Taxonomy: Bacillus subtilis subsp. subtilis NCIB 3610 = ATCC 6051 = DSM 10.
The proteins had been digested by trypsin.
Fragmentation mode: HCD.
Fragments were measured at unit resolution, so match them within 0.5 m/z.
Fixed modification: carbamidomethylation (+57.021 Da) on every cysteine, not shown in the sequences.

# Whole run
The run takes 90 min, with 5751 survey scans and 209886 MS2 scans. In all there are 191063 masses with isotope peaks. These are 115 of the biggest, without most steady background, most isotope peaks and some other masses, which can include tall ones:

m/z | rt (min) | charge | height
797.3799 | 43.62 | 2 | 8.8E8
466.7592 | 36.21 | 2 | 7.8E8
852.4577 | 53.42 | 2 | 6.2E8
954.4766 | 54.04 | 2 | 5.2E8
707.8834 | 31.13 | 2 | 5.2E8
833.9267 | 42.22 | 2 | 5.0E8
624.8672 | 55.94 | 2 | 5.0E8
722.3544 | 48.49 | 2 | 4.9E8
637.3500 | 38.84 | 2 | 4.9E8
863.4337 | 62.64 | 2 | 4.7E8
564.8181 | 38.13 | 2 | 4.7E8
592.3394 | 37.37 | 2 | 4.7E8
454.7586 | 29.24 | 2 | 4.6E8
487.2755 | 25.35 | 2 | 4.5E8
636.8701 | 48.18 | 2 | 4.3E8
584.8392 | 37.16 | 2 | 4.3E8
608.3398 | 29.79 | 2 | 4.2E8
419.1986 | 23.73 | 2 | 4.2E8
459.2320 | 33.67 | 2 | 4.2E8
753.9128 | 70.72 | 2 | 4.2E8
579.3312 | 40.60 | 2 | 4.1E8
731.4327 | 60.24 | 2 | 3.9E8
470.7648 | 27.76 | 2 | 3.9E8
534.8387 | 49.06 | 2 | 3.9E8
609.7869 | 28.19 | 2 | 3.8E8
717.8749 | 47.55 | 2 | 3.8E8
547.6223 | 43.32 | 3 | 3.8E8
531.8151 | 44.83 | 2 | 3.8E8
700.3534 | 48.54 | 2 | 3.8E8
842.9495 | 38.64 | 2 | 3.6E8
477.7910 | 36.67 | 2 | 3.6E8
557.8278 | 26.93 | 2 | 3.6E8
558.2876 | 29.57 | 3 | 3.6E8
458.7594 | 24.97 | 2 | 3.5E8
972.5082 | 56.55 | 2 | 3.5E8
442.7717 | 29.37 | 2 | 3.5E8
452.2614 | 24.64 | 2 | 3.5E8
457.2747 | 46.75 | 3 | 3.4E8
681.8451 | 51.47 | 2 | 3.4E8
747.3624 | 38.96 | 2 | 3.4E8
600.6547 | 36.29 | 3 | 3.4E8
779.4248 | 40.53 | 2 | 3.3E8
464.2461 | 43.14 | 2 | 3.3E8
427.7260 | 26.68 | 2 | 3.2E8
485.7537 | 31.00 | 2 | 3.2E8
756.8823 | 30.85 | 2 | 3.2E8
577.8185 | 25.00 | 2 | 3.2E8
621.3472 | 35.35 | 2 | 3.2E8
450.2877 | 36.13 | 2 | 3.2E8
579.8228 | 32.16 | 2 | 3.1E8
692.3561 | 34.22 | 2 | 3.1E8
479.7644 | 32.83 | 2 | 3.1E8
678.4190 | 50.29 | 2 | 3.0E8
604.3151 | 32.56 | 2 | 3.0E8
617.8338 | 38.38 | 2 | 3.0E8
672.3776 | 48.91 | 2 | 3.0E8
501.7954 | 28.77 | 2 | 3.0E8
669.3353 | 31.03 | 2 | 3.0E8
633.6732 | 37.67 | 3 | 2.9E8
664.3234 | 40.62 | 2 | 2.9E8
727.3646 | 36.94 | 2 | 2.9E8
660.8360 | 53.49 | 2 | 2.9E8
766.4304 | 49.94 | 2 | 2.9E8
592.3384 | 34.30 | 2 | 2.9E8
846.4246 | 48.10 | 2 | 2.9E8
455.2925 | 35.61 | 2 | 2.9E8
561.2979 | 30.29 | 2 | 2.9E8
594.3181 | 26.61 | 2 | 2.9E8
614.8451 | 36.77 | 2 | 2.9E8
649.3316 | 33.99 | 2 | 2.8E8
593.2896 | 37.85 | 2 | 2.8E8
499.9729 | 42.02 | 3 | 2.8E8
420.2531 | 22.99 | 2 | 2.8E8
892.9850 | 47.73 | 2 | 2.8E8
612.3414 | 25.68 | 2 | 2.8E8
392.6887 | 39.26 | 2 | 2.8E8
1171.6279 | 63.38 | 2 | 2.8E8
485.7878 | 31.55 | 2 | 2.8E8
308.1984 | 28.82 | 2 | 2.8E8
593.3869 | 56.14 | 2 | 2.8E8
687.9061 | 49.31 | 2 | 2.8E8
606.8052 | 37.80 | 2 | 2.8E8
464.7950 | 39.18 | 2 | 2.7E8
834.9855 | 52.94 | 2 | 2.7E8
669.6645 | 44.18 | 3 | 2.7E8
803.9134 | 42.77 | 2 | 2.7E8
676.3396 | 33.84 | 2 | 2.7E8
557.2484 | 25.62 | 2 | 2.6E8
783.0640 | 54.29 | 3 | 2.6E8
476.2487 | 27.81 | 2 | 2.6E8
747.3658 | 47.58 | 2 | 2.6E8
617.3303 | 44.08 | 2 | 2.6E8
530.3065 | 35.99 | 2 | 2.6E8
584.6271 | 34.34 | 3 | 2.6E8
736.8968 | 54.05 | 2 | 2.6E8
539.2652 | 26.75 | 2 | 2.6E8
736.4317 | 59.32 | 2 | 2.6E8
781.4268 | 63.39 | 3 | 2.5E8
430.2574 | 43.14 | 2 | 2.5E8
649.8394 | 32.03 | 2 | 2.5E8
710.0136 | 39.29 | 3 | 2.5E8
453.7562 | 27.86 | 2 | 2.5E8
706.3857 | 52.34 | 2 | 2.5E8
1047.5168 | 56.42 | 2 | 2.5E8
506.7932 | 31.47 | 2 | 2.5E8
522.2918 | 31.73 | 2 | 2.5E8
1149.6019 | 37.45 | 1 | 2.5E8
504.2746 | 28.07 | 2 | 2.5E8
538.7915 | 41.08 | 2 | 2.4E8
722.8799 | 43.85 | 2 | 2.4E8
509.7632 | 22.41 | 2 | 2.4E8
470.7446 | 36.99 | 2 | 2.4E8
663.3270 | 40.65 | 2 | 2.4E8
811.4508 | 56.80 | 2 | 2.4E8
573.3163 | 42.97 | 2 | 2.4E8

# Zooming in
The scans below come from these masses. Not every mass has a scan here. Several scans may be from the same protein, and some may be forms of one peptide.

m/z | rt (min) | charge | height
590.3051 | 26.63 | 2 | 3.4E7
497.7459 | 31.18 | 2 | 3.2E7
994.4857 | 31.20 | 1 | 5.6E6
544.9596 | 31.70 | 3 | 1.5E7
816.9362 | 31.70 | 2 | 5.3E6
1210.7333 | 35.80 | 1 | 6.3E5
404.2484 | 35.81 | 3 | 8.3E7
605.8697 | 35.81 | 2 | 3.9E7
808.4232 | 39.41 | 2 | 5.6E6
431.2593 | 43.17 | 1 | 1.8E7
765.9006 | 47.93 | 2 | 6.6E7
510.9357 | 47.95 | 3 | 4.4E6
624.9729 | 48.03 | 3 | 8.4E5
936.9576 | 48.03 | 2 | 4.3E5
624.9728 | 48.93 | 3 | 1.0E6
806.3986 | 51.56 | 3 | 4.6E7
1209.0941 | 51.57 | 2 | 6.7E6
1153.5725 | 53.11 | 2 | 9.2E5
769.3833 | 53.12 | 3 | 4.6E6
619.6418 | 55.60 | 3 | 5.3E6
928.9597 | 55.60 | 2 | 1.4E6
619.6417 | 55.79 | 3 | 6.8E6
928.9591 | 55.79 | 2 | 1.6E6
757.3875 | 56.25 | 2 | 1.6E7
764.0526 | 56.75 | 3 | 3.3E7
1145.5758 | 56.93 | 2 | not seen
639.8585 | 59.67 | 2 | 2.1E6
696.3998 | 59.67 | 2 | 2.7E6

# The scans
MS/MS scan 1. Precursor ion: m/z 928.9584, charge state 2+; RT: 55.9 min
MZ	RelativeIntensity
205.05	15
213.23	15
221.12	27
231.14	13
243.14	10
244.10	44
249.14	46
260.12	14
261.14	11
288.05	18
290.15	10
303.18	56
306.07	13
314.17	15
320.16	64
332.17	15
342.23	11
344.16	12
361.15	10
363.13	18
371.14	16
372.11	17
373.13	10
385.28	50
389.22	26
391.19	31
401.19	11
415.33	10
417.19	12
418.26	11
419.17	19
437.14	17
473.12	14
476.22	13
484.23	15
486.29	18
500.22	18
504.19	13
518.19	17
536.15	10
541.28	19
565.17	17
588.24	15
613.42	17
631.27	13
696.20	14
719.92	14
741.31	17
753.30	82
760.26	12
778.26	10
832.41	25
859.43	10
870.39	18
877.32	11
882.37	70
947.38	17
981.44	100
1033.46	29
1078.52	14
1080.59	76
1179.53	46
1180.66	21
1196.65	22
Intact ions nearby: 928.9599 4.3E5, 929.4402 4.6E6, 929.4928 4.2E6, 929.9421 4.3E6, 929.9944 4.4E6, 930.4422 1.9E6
Sequences that fit:
- TFAVCVTMDMLGLDKR - 0.99
From: Pulcherriminic acid synthase (cypX, O34926)
Explained peaks:
a2 221.12
b2-H2O 231.14
b2 249.14
y2 303.18
b3 320.16
a4 391.19
b4-H2O or y3-NH3 401.19
b4 419.17
y5 588.24
y12++ 719.92
y7 832.41
y8 947.38
y9 1078.52
y10 1179.53
y10 13C 1180.66

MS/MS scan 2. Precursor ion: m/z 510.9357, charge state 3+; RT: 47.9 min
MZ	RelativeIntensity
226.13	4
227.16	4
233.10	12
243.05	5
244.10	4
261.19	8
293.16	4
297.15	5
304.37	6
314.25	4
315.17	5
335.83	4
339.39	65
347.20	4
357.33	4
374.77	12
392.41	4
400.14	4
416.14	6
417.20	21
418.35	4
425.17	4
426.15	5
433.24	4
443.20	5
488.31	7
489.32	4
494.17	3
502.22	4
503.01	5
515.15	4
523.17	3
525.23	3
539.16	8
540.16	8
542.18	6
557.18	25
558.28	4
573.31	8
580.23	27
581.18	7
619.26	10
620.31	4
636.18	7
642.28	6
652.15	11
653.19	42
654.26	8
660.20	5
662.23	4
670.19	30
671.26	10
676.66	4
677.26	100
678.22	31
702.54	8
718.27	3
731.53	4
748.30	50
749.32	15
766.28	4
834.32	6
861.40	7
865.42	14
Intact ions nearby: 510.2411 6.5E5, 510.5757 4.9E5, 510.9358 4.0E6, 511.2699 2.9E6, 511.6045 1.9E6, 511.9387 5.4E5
Sequences that fit:
- QNAENLLAPYLER - 0.99
From: Pulcherriminic acid synthase (cypX, O34926)
Explained peaks:
b2 243.05
y5++ 339.39
y6++ 374.77
y3-NH3 400.14
y3 417.20
y3 13C 418.35
b4 443.20
b5-H2O 539.16
b5-NH3 540.16
b5 557.18
b5 13C 558.28
y4 580.23
y4 13C 581.18
b6-H2O 652.15
b6 670.19
b6 13C 671.26
y5 677.26
y5 13C 678.22
y6 748.30
y6 13C 749.32
y7 861.40

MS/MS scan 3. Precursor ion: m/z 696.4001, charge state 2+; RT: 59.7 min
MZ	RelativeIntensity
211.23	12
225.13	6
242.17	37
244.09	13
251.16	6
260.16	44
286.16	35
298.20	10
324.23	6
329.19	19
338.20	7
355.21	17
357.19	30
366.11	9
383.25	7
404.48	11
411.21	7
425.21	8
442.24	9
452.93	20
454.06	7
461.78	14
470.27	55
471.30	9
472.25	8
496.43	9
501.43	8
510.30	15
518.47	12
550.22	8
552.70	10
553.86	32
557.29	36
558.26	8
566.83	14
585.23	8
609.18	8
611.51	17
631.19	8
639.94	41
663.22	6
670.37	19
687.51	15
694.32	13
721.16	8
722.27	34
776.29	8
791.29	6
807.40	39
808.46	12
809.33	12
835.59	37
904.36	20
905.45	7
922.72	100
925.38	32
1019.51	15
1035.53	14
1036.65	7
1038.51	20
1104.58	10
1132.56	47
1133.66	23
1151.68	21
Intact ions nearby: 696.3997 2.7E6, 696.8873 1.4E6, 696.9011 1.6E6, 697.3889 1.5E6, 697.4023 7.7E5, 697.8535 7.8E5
Sequences that fit:
- IGDALDHLSPLIK - 0.99
From: Pulcherriminic acid synthase (cypX, O34926)
Explained peaks:
y2-H2O 242.17
y2 260.16
b3 286.16
a4 329.19
y3-H2O 355.21
b4 357.19
y7++ 404.48
a5 442.24
y8++ or b9++ 461.78
y4 or b5 470.27
y9++ 518.47
y10++ 553.86
y5 557.29
y5 13C 558.26
b6 585.23
y11++ 611.51
y12++ 639.94
y6 670.37
p-H2O++ 687.51
b7 722.27
y7 807.40
y7 13C 808.46
b8 835.59
b9-H2O or y8-H2O 904.36
y8 922.72
b10 1019.51
y9 1035.53
y9 13C 1036.65
b11 1132.56
b11 13C 1133.66

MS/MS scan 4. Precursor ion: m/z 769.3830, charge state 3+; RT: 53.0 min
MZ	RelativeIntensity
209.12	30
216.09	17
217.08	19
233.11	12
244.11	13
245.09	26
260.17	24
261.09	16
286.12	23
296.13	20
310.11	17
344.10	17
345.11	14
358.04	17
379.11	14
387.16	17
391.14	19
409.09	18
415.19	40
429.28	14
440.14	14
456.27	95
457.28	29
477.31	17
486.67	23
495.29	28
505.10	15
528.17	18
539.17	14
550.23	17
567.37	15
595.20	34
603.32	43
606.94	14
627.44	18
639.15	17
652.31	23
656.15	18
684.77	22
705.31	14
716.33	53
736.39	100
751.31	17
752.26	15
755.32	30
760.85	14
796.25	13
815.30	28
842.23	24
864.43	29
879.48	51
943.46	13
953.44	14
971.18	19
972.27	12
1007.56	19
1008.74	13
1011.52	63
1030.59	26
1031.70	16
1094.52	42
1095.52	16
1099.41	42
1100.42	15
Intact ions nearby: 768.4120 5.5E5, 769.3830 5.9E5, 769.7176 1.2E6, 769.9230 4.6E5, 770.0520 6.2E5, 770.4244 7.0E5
Sequences that fit:
- AHSLWCSEQLSQYLM(ox)PVIK - 0.99
From: Pulcherriminic acid synthase (cypX, O34926)
Explained peaks:
b2 209.12
y2 260.17
b3 296.13
b4-H2O 391.14
b4 409.09
y4 456.27
y4 13C 457.28
b9++ 550.23
b5 595.20
y5 603.32
b10++ 606.94
b12-H2O++ 705.31
y6 716.33
b6 755.32
b7 842.23
y7 879.48
y8 1007.56
y8 13C 1008.74
y9 1094.52
y9 13C 1095.52
b9 1099.41
b9 13C 1100.42

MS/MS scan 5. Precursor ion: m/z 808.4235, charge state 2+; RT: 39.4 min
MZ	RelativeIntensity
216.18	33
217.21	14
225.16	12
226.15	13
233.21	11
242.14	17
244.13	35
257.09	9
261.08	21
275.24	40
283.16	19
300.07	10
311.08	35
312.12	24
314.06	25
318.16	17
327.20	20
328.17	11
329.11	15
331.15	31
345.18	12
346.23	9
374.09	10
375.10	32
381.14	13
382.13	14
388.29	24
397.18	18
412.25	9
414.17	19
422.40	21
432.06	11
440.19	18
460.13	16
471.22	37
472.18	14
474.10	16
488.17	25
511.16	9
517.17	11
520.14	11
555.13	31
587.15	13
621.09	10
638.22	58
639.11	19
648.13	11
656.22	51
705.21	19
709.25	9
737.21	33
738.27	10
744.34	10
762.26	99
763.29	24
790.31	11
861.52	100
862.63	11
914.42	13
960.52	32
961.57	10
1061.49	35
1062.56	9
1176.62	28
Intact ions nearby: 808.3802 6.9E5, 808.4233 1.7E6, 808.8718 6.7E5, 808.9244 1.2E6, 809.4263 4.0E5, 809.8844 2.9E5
Sequences that fit:
- (pyro)-QLSQDTVVGGMEIKK - 0.99
From: Pulcherriminic acid synthase (cypX, O34926)
Explained peaks:
b2 225.16
y2-H2O 257.09
y2 275.24
y3 388.29
a4 412.25
b4 440.19
y4 517.17
b5 555.13
b6-H2O 638.22
y5 648.13
b6 656.22
y6 705.21
y7 762.26
y7 13C 763.29
y8 861.52
y8 13C 862.63
y9 960.52
y9 13C 961.57
y10 1061.49
y10 13C 1062.56
y11 1176.62

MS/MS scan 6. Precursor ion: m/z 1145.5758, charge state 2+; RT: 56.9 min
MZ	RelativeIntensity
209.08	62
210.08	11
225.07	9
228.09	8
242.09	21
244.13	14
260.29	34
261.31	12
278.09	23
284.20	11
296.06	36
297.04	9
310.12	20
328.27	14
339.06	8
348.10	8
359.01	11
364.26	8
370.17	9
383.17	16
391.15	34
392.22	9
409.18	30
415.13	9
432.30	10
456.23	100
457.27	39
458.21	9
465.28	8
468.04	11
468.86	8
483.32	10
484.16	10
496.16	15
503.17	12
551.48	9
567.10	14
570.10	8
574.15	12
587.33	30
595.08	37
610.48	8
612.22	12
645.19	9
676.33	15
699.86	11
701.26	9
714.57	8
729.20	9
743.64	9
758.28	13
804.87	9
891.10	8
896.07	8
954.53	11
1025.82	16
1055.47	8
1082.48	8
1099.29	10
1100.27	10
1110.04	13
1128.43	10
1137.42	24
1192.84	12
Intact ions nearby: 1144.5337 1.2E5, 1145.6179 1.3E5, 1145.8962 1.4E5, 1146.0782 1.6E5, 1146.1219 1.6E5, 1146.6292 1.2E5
Against scan 4, this peptide measures about 15.99 Da lighter. Shared peaks include that scan's b2, b3, b4, b5, b9, y2 and y4. Moved by the same mass: that scan's y5 to 587.33.
Sequences that fit:
- AHSLWCSEQLSQYLMPVIK - 0.99
From: Pulcherriminic acid synthase (cypX, O34926)
Explained peaks:
b2 209.08
y2-H2O 242.09
y2 260.29
b3-H2O 278.09
b3 296.06
b4-H2O 391.15
b4-H2O 13C 392.22
b4 409.18
y4 456.23
y4 13C 457.27
y5 587.33
b5 595.08
b9-NH3 1082.48
b9 1099.29
y18++ 1110.04

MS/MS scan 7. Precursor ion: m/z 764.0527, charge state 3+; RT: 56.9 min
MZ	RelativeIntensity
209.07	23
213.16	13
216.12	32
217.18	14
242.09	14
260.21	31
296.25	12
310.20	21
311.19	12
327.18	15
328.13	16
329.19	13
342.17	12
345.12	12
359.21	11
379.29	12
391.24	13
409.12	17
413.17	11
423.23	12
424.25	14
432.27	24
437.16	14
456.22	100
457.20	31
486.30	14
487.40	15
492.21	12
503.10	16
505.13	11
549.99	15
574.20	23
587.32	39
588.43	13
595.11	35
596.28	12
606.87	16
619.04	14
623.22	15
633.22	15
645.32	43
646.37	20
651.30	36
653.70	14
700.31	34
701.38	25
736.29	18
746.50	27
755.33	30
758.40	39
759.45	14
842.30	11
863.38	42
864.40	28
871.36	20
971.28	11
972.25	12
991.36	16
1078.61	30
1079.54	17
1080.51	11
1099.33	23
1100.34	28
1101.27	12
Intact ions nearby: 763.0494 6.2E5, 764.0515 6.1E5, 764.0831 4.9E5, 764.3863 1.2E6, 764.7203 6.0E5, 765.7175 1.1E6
The same neutral mass as scan 6, at another charge and at about the same time. The peaks in common include that scan's b2, b3, b4, b5, b9, y2, y4 and y5.
Sequences that fit:
- AHSLWCSEQLSQYLMPVIK - 0.99
From: Pulcherriminic acid synthase (cypX, O34926)
Explained peaks:
b2 209.07
y2-H2O 242.09
y2 260.21
b3 296.25
y3 359.21
b4-H2O 391.24
b4 409.12
y7++ 432.27
y4 456.22
y4 13C 457.20
b8++ 486.30
y5 587.32
y5 13C 588.43
b5 595.11
b10++ 606.87
y6 700.31
b6 755.33
p-H2O+++ 758.40
b7 842.30
y7 863.38
y7 13C 864.40
b8 971.28
y8 991.36
y9 1078.61
y9 13C 1079.54
b9 1099.33

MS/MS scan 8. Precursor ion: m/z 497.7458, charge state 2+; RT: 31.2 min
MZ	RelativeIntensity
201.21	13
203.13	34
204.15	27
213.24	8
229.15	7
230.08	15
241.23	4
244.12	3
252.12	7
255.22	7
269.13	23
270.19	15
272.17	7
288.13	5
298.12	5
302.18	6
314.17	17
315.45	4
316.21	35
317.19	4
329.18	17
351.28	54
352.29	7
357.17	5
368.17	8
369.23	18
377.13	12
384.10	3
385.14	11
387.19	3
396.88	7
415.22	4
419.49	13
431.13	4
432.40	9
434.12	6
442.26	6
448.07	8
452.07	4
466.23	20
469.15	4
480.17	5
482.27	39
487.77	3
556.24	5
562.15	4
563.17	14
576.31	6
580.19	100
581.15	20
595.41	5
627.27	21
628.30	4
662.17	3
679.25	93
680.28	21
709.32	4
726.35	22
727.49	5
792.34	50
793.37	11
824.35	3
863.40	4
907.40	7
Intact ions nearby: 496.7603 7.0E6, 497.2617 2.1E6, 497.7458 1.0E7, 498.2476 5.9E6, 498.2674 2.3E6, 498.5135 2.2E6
Sequences that fit:
- SDLVNDFGK - 0.99
From: Pulcherriminic acid synthase (cypX, O34926)
Explained peaks:
b2 203.13
a3 288.13
b3-H2O 298.12
b3 316.21
y3 351.28
y3 13C 352.29
b4 415.22
y4 466.23
y5-NH3 563.17
y5 580.19
y5 13C 581.15
b6-NH3 627.27
b6-NH3 13C 628.30
y6 679.25
y6 13C 680.28
y7 792.34
y7 13C 793.37
y8 907.40

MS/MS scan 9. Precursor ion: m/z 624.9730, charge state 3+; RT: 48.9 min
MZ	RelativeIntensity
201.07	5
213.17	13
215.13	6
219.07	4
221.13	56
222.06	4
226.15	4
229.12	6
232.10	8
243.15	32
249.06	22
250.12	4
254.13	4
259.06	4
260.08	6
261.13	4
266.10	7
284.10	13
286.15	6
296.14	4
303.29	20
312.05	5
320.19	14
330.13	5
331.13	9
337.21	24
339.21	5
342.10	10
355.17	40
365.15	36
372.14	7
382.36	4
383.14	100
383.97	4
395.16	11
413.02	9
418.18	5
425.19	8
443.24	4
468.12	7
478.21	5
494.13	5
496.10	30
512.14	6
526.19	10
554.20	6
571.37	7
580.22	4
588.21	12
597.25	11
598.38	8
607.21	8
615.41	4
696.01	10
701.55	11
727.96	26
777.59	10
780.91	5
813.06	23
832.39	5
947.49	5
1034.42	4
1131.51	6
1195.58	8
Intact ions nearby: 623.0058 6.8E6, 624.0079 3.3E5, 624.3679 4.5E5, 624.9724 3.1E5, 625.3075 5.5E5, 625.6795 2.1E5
Relative to scan 1, this peptide measures about 15.99 Da heavier. Recurring here: that scan's b2, b3, y2, y5, y7 and y8. Shifted by that mass, divided by the ion's charge: scan 1's y10 to 1195.58, y12++ to 727.96.
Sequences that fit:
- TFAVCVTM(ox)DMLGLDKR - 0.95
From: Pulcherriminic acid synthase (cypX, O34926)
Explained peaks:
a2 221.13
b2 249.06
y2 303.29
b3 320.19
y3 418.18
y5-NH3 571.37
y5 588.21
y6 701.55
y12++ 727.96
y13++ 777.59
y14++ 813.06
y7 832.39
y8 947.49
y10 1195.58

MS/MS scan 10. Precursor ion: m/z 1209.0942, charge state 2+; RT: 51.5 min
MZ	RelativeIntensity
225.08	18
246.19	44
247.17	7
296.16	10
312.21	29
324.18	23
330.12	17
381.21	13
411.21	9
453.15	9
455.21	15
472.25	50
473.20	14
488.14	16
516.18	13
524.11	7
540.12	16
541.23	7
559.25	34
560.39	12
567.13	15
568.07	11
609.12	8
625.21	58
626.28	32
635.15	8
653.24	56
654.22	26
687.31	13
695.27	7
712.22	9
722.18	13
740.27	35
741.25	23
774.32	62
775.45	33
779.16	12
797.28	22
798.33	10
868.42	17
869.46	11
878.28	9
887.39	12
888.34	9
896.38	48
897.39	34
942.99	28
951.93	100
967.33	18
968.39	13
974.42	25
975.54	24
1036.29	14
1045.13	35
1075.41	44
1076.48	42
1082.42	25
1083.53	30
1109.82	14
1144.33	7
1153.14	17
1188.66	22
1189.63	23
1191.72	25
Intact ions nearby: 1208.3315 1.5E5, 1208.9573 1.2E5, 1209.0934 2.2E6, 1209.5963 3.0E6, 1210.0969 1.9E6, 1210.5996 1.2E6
Sequences that fit:
- ISEWHSGVADFITSISQSPEAR - 0.99
From: Pulcherriminic acid synthase (cypX, O34926)
Explained peaks:
y2 246.19
b3 330.12
y4-NH3 455.21
y4 472.25
y4 13C 473.20
a4 488.14
b4 516.18
y5 559.25
y5 13C 560.39
a5 625.21
b5-H2O 635.15
b5 653.24
b5 13C 654.22
y6 687.31
a6 712.22
b6-H2O 722.18
b6 740.27
y7 774.32
y7 13C 775.45
b7 797.28
b7 13C 798.33
a8 868.42
b8-H2O 878.28
y8 887.39
y8 13C 888.34
b8 896.38
b8 13C 897.39
y18++ 951.93
b9 967.33
b9 13C 968.39
y9 974.42
y10 1075.41
b10 1082.42
y11 1188.66

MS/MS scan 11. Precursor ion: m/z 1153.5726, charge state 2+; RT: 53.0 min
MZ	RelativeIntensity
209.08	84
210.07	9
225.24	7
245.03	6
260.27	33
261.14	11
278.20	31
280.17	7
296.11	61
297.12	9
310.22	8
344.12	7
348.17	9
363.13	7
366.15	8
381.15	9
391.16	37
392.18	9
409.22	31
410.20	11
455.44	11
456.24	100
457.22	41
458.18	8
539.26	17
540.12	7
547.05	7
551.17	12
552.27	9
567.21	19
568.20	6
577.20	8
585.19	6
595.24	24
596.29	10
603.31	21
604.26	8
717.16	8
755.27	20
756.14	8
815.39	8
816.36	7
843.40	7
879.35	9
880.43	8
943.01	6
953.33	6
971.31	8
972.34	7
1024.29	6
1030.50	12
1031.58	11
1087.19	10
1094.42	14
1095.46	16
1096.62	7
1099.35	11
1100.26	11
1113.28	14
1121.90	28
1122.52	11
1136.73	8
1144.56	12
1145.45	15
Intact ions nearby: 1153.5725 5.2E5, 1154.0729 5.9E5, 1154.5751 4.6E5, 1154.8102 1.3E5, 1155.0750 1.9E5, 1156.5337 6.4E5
Same neutral mass as scan 4, at another charge and at about the same time. Shared peaks include that scan's b5, b6, b9, y2, y4, y5, y7 and y9.
Sequences that fit:
- AHSLWCSEQLSQYLM(ox)PVIK - 0.99
From: Pulcherriminic acid synthase (cypX, O34926)
Explained peaks:
b2 209.08
y2 260.27
b3-H2O 278.20
b3 296.11
a4 381.15
b4-H2O 391.16
b4-H2O 13C 392.18
b4 409.22
b4 13C 410.20
y4 456.24
y4 13C 457.22
a5 567.21
b5-H2O 577.20
b5 595.24
b5 13C 596.29
y5 603.31
b6 755.27
b6 13C 756.14
y7 879.35
b8-H2O 953.33
b8 971.31
y9 1094.42
b9 1099.35
p-H2O++ 1144.56

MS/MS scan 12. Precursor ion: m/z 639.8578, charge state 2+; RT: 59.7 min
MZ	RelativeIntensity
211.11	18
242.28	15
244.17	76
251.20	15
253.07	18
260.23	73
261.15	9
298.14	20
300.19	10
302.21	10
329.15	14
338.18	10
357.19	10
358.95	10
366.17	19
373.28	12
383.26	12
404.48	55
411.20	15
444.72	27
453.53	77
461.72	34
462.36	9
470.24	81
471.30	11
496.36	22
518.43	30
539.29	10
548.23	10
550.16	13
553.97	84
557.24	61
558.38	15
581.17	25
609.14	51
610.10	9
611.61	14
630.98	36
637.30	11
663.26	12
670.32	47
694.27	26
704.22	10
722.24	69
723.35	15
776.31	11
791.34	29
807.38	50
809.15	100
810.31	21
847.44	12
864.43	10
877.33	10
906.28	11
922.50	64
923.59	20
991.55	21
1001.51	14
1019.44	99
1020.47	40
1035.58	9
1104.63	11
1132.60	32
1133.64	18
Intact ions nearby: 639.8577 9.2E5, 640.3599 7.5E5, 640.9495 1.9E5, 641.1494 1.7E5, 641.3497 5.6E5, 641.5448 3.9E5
Compared with scan 3, the neutral mass is about 113.08 Da lighter. The two peak together, so the shorter may have broken off the longer in the ion source. Shared peaks include that scan's y5, y6, y7, y7++, y8, y9, y9++ and y10++. Moved by the same mass: that scan's b4 to 244.17 (b3 here), b7 to 609.14 (b6 here), b8 to 722.24 (b7 here), b10 to 906.28 (b9 here), b11 to 1019.44 (b10 here).
Sequences that fit:
- GDALDHLSPLIK - 0.99
From: Pulcherriminic acid synthase (cypX, O34926)
Explained peaks:
b3 244.17
y2 260.23
a4 329.15
b4 357.19
y3 373.28
y7++ 404.48
y8++ 461.72
y4 470.24
y4 13C 471.30
y9++ 518.43
y5-H2O 539.29
y10++ 553.97
y5 557.24
y5 13C 558.38
a6 581.17
b6 609.14
b6 13C 610.10
p-H2O++ 630.98
y6 670.32
a7 694.27
b7-H2O 704.22
b7 722.24
b7 13C 723.35
b8-H2O 791.34
y7 807.38
b8 809.15
b8 13C 810.31
b9 906.28
y8 922.50
y8 13C 923.59
b10-H2O 1001.51
b10 1019.44
b10 13C 1020.47
y9 1035.58
b11 1132.60
b11 13C 1133.64

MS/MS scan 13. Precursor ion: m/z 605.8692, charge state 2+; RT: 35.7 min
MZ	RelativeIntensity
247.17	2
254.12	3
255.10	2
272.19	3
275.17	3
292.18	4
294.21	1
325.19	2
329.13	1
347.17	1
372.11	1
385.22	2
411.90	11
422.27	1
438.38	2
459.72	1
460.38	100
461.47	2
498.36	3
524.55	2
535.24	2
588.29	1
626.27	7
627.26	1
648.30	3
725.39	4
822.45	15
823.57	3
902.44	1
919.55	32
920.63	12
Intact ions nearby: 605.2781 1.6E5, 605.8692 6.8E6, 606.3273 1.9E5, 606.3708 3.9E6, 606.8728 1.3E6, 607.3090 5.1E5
Sequences that fit:
- YKPPVQLIPR - 0.99
From: Pulcherriminic acid synthase (cypX, O34926)
Explained peaks:
y2-H2O 254.12
y2 272.19
b2-NH3 275.17
b2 292.18
y3 385.22
y7++ 411.90
y8++ 460.38
y4 498.36
y5 626.27
y5 13C 627.26
y6 725.39
y7 822.45
y7 13C 823.57
y8 919.55
y8 13C 920.63

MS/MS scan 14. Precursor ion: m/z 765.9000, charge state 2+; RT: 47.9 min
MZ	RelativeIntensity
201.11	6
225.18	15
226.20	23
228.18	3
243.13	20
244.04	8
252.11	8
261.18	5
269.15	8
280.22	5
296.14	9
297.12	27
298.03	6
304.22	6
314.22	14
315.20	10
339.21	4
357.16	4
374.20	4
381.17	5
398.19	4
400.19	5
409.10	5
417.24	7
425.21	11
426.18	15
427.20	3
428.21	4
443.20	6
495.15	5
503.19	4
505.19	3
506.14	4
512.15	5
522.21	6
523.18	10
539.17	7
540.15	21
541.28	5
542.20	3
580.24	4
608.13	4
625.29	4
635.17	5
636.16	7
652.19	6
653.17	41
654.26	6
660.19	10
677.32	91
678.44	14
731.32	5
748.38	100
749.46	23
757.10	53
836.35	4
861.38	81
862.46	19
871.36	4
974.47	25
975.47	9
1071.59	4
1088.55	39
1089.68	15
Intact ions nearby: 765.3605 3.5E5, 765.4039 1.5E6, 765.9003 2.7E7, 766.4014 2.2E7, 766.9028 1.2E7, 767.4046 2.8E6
Same neutral mass as scan 2, in a different charge state and at about the same time. The peaks in common include scan 2's b2, b4, y3, y4, y5, y6 and y7.
Sequences that fit:
- QNAENLLAPYLER - 0.99
From: Pulcherriminic acid synthase (cypX, O34926)
Explained peaks:
b2-H2O 225.18
b2-NH3 226.20
b2 243.13
b3-H2O 296.14
b3-NH3 297.12
y2 304.22
b3 314.22
y3-NH3 400.19
y3 417.24
b4-H2O 425.21
b4-NH3 426.18
b4-NH3 13C 427.20
b4 443.20
b5-H2O 539.17
b5-NH3 540.15
b5-NH3 13C 541.28
y4 580.24
b6-H2O 652.19
b6-NH3 653.17
b6-NH3 13C 654.26
y5-NH3 660.19
y5 677.32
y5 13C 678.44
y6-NH3 731.32
y6 748.38
y6 13C 749.46
p-H2O++ 757.10
b8-H2O 836.35
y7 861.38
y7 13C 862.46
y8 974.47
y8 13C 975.47
y9-NH3 1071.59
y9 1088.55
y9 13C 1089.68

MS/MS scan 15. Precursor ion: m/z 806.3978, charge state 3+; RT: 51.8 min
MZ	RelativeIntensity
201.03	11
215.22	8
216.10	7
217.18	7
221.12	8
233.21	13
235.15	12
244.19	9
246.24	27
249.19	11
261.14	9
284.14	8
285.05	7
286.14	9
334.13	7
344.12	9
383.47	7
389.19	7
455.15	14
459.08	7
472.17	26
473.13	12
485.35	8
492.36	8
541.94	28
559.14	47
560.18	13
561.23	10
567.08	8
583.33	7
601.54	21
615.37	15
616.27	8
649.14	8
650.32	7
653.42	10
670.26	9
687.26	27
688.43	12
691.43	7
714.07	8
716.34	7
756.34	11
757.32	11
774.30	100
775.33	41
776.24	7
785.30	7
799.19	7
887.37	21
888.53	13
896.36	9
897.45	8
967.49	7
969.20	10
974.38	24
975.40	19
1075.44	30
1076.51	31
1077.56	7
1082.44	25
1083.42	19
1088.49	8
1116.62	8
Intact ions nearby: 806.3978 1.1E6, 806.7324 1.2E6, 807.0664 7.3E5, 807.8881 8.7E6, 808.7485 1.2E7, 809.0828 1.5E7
The same neutral mass as scan 10, in a different charge state and at about the same time. The peaks in common include scan 10's b10, y4, y5, y6, y7, y8, y9 and y10.
Sequences that fit:
- ISEWHSGVADFITSISQSPEAR - 0.99
From: Pulcherriminic acid synthase (cypX, O34926)
Explained peaks:
b2 201.03
y6++ 344.12
y4-NH3 455.15
y4 472.17
b10++ 541.94
y5 559.14
y5 13C 560.18
b11++ 615.37
y6-NH3 670.26
y6 687.26
y6 13C 688.43
y7 774.30
y7 13C 775.33
y8 887.37
y8 13C 888.53
b8 896.36
b9 967.49
y9 974.38
y10 1075.44
b10 1082.44
b10 13C 1083.42

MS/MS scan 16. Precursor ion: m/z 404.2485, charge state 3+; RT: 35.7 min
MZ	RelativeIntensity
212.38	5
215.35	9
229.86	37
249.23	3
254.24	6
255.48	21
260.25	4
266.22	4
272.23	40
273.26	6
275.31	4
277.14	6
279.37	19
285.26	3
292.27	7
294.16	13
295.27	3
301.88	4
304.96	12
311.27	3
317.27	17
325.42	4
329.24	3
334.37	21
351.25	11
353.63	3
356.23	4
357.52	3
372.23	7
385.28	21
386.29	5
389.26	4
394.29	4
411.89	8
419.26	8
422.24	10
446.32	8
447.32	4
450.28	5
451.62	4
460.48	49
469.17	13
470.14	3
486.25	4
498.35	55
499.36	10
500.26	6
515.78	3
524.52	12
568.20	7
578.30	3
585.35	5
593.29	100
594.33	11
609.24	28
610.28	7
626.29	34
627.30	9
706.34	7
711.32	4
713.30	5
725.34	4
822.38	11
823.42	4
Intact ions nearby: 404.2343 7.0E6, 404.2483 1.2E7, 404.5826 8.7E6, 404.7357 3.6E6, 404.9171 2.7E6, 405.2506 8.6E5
The same neutral mass as scan 13, in a different charge state and at about the same time. Shared peaks include that scan's b2, y2, y3, y4, y5, y7++ and y8++.
Sequences that fit:
- YKPPVQLIPR - 0.99
From: Pulcherriminic acid synthase (cypX, O34926)
Explained peaks:
y2 272.23
b2 292.27
b3-NH3 372.23
y3 385.28
y3 13C 386.29
b3 389.26
y7++ 411.89
y8++ 460.48
b4-NH3 469.17
b4-NH3 13C 470.14
b4 486.25
y4 498.35
y4 13C 499.36
y9++ 524.52
b5 585.35
y5 626.29
y5 13C 627.30

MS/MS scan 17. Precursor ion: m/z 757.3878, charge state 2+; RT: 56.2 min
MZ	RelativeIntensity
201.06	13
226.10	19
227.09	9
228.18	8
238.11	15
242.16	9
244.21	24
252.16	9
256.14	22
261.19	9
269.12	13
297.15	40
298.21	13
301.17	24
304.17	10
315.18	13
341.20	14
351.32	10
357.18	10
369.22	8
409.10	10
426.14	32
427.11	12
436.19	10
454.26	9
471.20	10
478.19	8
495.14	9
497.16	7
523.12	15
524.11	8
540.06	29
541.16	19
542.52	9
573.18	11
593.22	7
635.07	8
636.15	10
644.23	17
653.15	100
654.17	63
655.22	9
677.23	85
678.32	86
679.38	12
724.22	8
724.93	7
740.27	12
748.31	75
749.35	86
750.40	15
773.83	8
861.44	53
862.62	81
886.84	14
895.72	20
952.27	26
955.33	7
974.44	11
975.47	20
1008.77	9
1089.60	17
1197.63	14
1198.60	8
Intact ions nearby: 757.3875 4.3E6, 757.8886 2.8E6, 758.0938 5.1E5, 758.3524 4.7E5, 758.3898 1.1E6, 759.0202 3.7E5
Compared with scan 2, the neutral mass is about 17.02 Da lighter. Shared peaks include scan 2's y5 and y7. Moved by the same mass: scan 2's b2 to 226.10, b4 to 426.14, b5 to 540.06, b6 to 653.15.
Sequences that fit:
- (pyro)-QNAENLLAPYLER - 0.99
From: Pulcherriminic acid synthase (cypX, O34926)
Explained peaks:
b2 226.10
a3 269.12
b3 297.15
y2 304.17
b4-NH3 409.10
b4 426.14
b4 13C 427.11
b5-NH3 523.12
b5 540.06
b6-H2O 635.07
b6 653.15
y5 677.23
y7 861.44
y8 974.44

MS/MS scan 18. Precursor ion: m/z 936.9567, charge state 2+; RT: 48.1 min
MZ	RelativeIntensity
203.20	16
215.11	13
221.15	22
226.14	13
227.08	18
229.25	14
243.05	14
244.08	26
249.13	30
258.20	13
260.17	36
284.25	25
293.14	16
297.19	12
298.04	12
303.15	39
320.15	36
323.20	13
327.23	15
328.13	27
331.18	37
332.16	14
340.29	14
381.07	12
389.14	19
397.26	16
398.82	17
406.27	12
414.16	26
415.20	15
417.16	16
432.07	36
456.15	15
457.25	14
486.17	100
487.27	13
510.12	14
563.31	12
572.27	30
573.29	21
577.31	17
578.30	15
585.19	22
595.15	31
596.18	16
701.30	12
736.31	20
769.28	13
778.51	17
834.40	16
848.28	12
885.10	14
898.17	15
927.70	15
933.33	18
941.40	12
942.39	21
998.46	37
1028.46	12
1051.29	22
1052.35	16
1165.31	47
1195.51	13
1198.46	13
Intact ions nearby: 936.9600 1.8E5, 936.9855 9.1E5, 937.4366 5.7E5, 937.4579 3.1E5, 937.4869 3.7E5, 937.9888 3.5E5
The same neutral mass as scan 9, at another charge. A modification may sit on another residue here, which would move the fragments between the two sites. Recurring here: scan 9's b2, b3, y2, y6 and y10.
Sequences that fit:
- TFAVCVTMDM(ox)LGLDKR - 0.75
- TFAVCVTM(ox)DMLGLDKR - 0.10
The site of the modification is ambiguous.
From: Pulcherriminic acid synthase (cypX, O34926)
Explained peaks for the first candidate:
a2 221.15
b2 249.13
y2 303.15
b3 320.15
y6 701.30
y7 848.28
y10 1195.51

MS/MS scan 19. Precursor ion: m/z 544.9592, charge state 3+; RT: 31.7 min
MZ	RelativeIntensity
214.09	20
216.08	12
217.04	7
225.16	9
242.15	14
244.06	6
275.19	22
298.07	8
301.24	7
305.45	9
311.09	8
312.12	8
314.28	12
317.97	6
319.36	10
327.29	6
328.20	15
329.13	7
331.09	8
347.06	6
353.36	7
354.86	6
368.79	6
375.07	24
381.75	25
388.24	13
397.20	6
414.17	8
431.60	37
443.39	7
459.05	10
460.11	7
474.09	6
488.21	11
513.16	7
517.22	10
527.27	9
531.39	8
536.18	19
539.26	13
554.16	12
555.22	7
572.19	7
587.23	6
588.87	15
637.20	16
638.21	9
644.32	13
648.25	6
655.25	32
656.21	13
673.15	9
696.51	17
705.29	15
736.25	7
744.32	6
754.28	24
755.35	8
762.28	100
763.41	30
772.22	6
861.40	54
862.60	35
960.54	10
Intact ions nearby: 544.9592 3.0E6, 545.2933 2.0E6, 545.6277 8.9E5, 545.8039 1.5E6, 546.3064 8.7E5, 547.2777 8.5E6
Against scan 5, this peptide measures about 17.02 Da heavier. Shared peaks include scan 5's y2, y3, y4, y5, y6, y7, y8 and y9. Moved by the same mass: scan 5's b2 to 242.15, b5 to 572.19, b6 to 673.15.
Sequences that fit:
- QLSQDTVVGGMEIKK - 0.99
From: Pulcherriminic acid synthase (cypX, O34926)
Explained peaks:
a2 214.09
b2 242.15
y2 275.19
b3-H2O 311.09
b3 329.13
y7++ 381.75
y3 388.24
y8++ 431.60
y4 517.22
y10++ 531.39
b5-H2O 554.16
b5 572.19
y11++ 588.87
y5 648.25
b6-H2O 655.25
b6 673.15
y13++ 696.51
y6 705.29
b7-H2O 754.28
y7 762.28
y7 13C 763.41
b7 772.22
y8 861.40
y8 13C 862.60
y9 960.54

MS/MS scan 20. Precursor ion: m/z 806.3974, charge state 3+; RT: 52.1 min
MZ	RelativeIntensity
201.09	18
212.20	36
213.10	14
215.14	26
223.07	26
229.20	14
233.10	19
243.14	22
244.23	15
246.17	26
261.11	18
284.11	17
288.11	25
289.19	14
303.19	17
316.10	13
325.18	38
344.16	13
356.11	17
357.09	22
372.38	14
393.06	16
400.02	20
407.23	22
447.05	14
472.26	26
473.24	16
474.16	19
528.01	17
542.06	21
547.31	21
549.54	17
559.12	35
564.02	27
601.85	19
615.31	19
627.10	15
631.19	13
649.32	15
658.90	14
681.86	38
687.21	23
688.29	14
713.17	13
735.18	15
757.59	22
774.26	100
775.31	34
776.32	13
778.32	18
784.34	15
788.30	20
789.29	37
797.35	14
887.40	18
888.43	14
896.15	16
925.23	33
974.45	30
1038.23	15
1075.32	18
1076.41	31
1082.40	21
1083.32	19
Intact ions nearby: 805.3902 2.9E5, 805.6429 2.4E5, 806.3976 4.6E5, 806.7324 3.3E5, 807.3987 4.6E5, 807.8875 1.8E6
Same precursor as scan 15 and at about the same time. Shared peaks include that scan's y4, y5, y6, y6++, y7, y8, y9 and y10.
Sequences that fit:
- ISEWHSGVADFITSISQSPEAR - 0.99
From: Pulcherriminic acid synthase (cypX, O34926)
Explained peaks:
b2 201.09
y2 246.17
y6++ 344.16
y3-H2O 357.09
y4 472.26
y5 559.12
b11++ 615.31
y6 687.21
y7 774.26
y7 13C 775.31
b7 797.35
y8 887.40
y9 974.45
y10 1075.32
b10 1082.40

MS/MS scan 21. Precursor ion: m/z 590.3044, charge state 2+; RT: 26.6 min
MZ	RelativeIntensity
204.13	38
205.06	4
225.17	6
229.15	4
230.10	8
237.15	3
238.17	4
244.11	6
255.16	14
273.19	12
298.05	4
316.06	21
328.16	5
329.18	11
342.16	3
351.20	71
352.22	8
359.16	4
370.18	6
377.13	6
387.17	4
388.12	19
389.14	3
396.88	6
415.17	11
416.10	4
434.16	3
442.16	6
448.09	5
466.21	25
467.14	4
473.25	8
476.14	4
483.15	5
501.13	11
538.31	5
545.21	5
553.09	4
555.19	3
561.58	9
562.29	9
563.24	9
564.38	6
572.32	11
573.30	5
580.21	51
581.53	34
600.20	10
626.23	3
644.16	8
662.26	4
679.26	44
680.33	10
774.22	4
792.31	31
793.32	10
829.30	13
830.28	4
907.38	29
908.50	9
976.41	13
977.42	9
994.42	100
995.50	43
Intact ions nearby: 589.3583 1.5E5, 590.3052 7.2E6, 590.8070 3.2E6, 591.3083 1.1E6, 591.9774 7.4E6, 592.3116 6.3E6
Relative to scan 8, the neutral mass is about 185.12 Da heavier. Recurring here: scan 8's y3, y4, y5, y6, y7 and y8. Moved by the same mass: that scan's b2 to 388.12 (b4 here), b3 to 501.13 (b5 here), b4 to 600.20 (b6 here).
Sequences that fit:
- GKSDLVNDFGK - 0.99
From: Pulcherriminic acid synthase (cypX, O34926)
Explained peaks:
y2 204.13
b3-H2O 255.16
b3 273.19
y3 351.20
y3 13C 352.22
b4-H2O 370.18
b4 388.12
b4 13C 389.14
b8++ 415.17
y4-H2O 448.09
y4 466.21
y4 13C 467.14
a5 473.25
b5-H2O 483.15
b5 501.13
a6 572.32
y5 580.21
p-H2O++ 581.53
b6 600.20
y6-NH3 662.26
y6 679.26
y6 13C 680.33
y7 792.31
y7 13C 793.32
b8 829.30
b8 13C 830.28
y8 907.38
y8 13C 908.50
b9 976.41
y9 994.42
y9 13C 995.50

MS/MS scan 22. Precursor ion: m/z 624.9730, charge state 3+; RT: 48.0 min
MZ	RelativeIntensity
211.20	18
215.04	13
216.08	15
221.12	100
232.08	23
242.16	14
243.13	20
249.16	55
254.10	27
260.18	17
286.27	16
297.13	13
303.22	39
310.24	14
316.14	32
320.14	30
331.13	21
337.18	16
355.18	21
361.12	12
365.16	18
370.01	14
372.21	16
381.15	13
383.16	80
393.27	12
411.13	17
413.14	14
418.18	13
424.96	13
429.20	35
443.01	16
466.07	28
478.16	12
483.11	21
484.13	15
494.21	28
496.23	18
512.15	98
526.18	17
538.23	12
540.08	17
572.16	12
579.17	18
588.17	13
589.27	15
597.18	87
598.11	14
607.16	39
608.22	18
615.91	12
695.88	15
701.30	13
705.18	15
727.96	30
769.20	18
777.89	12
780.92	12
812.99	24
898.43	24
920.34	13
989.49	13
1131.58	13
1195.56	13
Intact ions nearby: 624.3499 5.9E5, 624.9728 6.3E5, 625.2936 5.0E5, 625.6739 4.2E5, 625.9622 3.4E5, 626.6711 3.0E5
The same precursor as scan 9. A modification may sit on another residue here, which would move the fragments between the two sites. Recurring here: scan 9's b3, y2, y3, y5, y6, y10, y12++ and y14++.
Sequences that fit:
- TFAVCVTMDM(ox)LGLDKR - 0.70
- TFAVCVTM(ox)DMLGLDKR - 0.25
The site of the modification is ambiguous.
From: Pulcherriminic acid synthase (cypX, O34926)
Explained peaks for the first candidate:
a2 221.12
b2 249.16
y2 303.22
b3 320.14
y3 418.18
y7++ 424.96
b5 579.17
y5 588.17
y6 701.30
y12++ 727.96
y14++ 812.99
y10 1195.56

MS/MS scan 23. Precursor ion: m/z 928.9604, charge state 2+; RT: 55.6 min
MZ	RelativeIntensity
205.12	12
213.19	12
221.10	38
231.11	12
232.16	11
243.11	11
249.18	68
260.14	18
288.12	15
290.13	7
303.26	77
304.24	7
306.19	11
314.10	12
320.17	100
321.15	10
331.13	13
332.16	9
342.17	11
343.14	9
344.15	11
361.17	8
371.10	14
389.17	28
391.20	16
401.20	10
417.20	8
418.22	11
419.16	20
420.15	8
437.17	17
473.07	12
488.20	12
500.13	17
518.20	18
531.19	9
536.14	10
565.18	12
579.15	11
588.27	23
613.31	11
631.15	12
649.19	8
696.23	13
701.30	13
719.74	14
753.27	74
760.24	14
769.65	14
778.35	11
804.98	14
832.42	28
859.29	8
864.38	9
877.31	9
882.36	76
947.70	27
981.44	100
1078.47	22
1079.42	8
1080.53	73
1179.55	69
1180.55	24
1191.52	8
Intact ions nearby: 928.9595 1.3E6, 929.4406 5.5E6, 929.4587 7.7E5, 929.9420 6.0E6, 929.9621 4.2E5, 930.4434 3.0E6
The same precursor as scan 1 and at about the same time. Recurring here: that scan's b2, b3, b4, y2, y5, y7, y9 and y10.
Sequences that fit:
- TFAVCVTMDMLGLDKR - 0.99
From: Pulcherriminic acid synthase (cypX, O34926)
Explained peaks:
a2 221.10
b2-H2O 231.11
b2 249.18
y2 303.26
b3 320.17
a4 391.20
b4-H2O or y3-NH3 401.20
y3 418.22
b4 419.16
b4 13C 420.15
b5 579.15
y5 588.27
y6 701.30
y14++ 804.98
y7 832.42
y9 1078.47
y9 13C 1079.42
y10 1179.55
y10 13C 1180.55

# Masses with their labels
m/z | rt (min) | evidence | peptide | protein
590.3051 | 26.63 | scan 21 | GKSDLVNDFGK | cypX
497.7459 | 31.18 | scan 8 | SDLVNDFGK | cypX
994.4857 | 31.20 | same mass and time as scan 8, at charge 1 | SDLVNDFGK | cypX
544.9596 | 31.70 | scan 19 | QLSQDTVVGGMEIKK | cypX
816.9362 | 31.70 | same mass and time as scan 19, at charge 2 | QLSQDTVVGGMEIKK | cypX
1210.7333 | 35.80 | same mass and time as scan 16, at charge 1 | YKPPVQLIPR | cypX
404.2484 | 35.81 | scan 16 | YKPPVQLIPR | cypX
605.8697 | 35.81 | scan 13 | YKPPVQLIPR | cypX
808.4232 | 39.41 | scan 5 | (pyro)-QLSQDTVVGGMEIKK | cypX
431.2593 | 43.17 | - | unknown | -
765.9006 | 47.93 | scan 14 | QNAENLLAPYLER | cypX
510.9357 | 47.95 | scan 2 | QNAENLLAPYLER | cypX
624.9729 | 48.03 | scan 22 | TFAVCVTMDM(ox)LGLDKR (site uncertain) | cypX
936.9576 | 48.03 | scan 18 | TFAVCVTMDM(ox)LGLDKR (site uncertain) | cypX
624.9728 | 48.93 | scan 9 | TFAVCVTM(ox)DMLGLDKR | cypX
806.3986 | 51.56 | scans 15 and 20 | ISEWHSGVADFITSISQSPEAR | cypX
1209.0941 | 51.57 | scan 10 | ISEWHSGVADFITSISQSPEAR | cypX
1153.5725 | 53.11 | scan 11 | AHSLWCSEQLSQYLM(ox)PVIK | cypX
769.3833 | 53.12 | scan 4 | AHSLWCSEQLSQYLM(ox)PVIK | cypX
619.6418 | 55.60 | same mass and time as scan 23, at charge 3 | TFAVCVTMDMLGLDKR | cypX
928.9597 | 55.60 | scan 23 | TFAVCVTMDMLGLDKR | cypX
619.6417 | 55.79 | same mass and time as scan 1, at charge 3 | TFAVCVTMDMLGLDKR | cypX
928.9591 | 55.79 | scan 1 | TFAVCVTMDMLGLDKR | cypX
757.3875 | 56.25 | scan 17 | (pyro)-QNAENLLAPYLER | cypX
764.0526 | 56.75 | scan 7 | AHSLWCSEQLSQYLMPVIK | cypX
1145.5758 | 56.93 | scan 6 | AHSLWCSEQLSQYLMPVIK | cypX
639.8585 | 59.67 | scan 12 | GDALDHLSPLIK | cypX
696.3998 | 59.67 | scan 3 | IGDALDHLSPLIK | cypX

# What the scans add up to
- Scans 1, 2, 3, 4, 5, 6, 7, 8, 9, 10, 11, 12, 13, 14, 15, 16, 17, 18, 19, 20, 21, 22 and 23: 10 peptides of Pulcherriminic acid synthase (cypX, O34926). These scans cover residues 97-149, 154-194 and 276-300 of its 405 residues.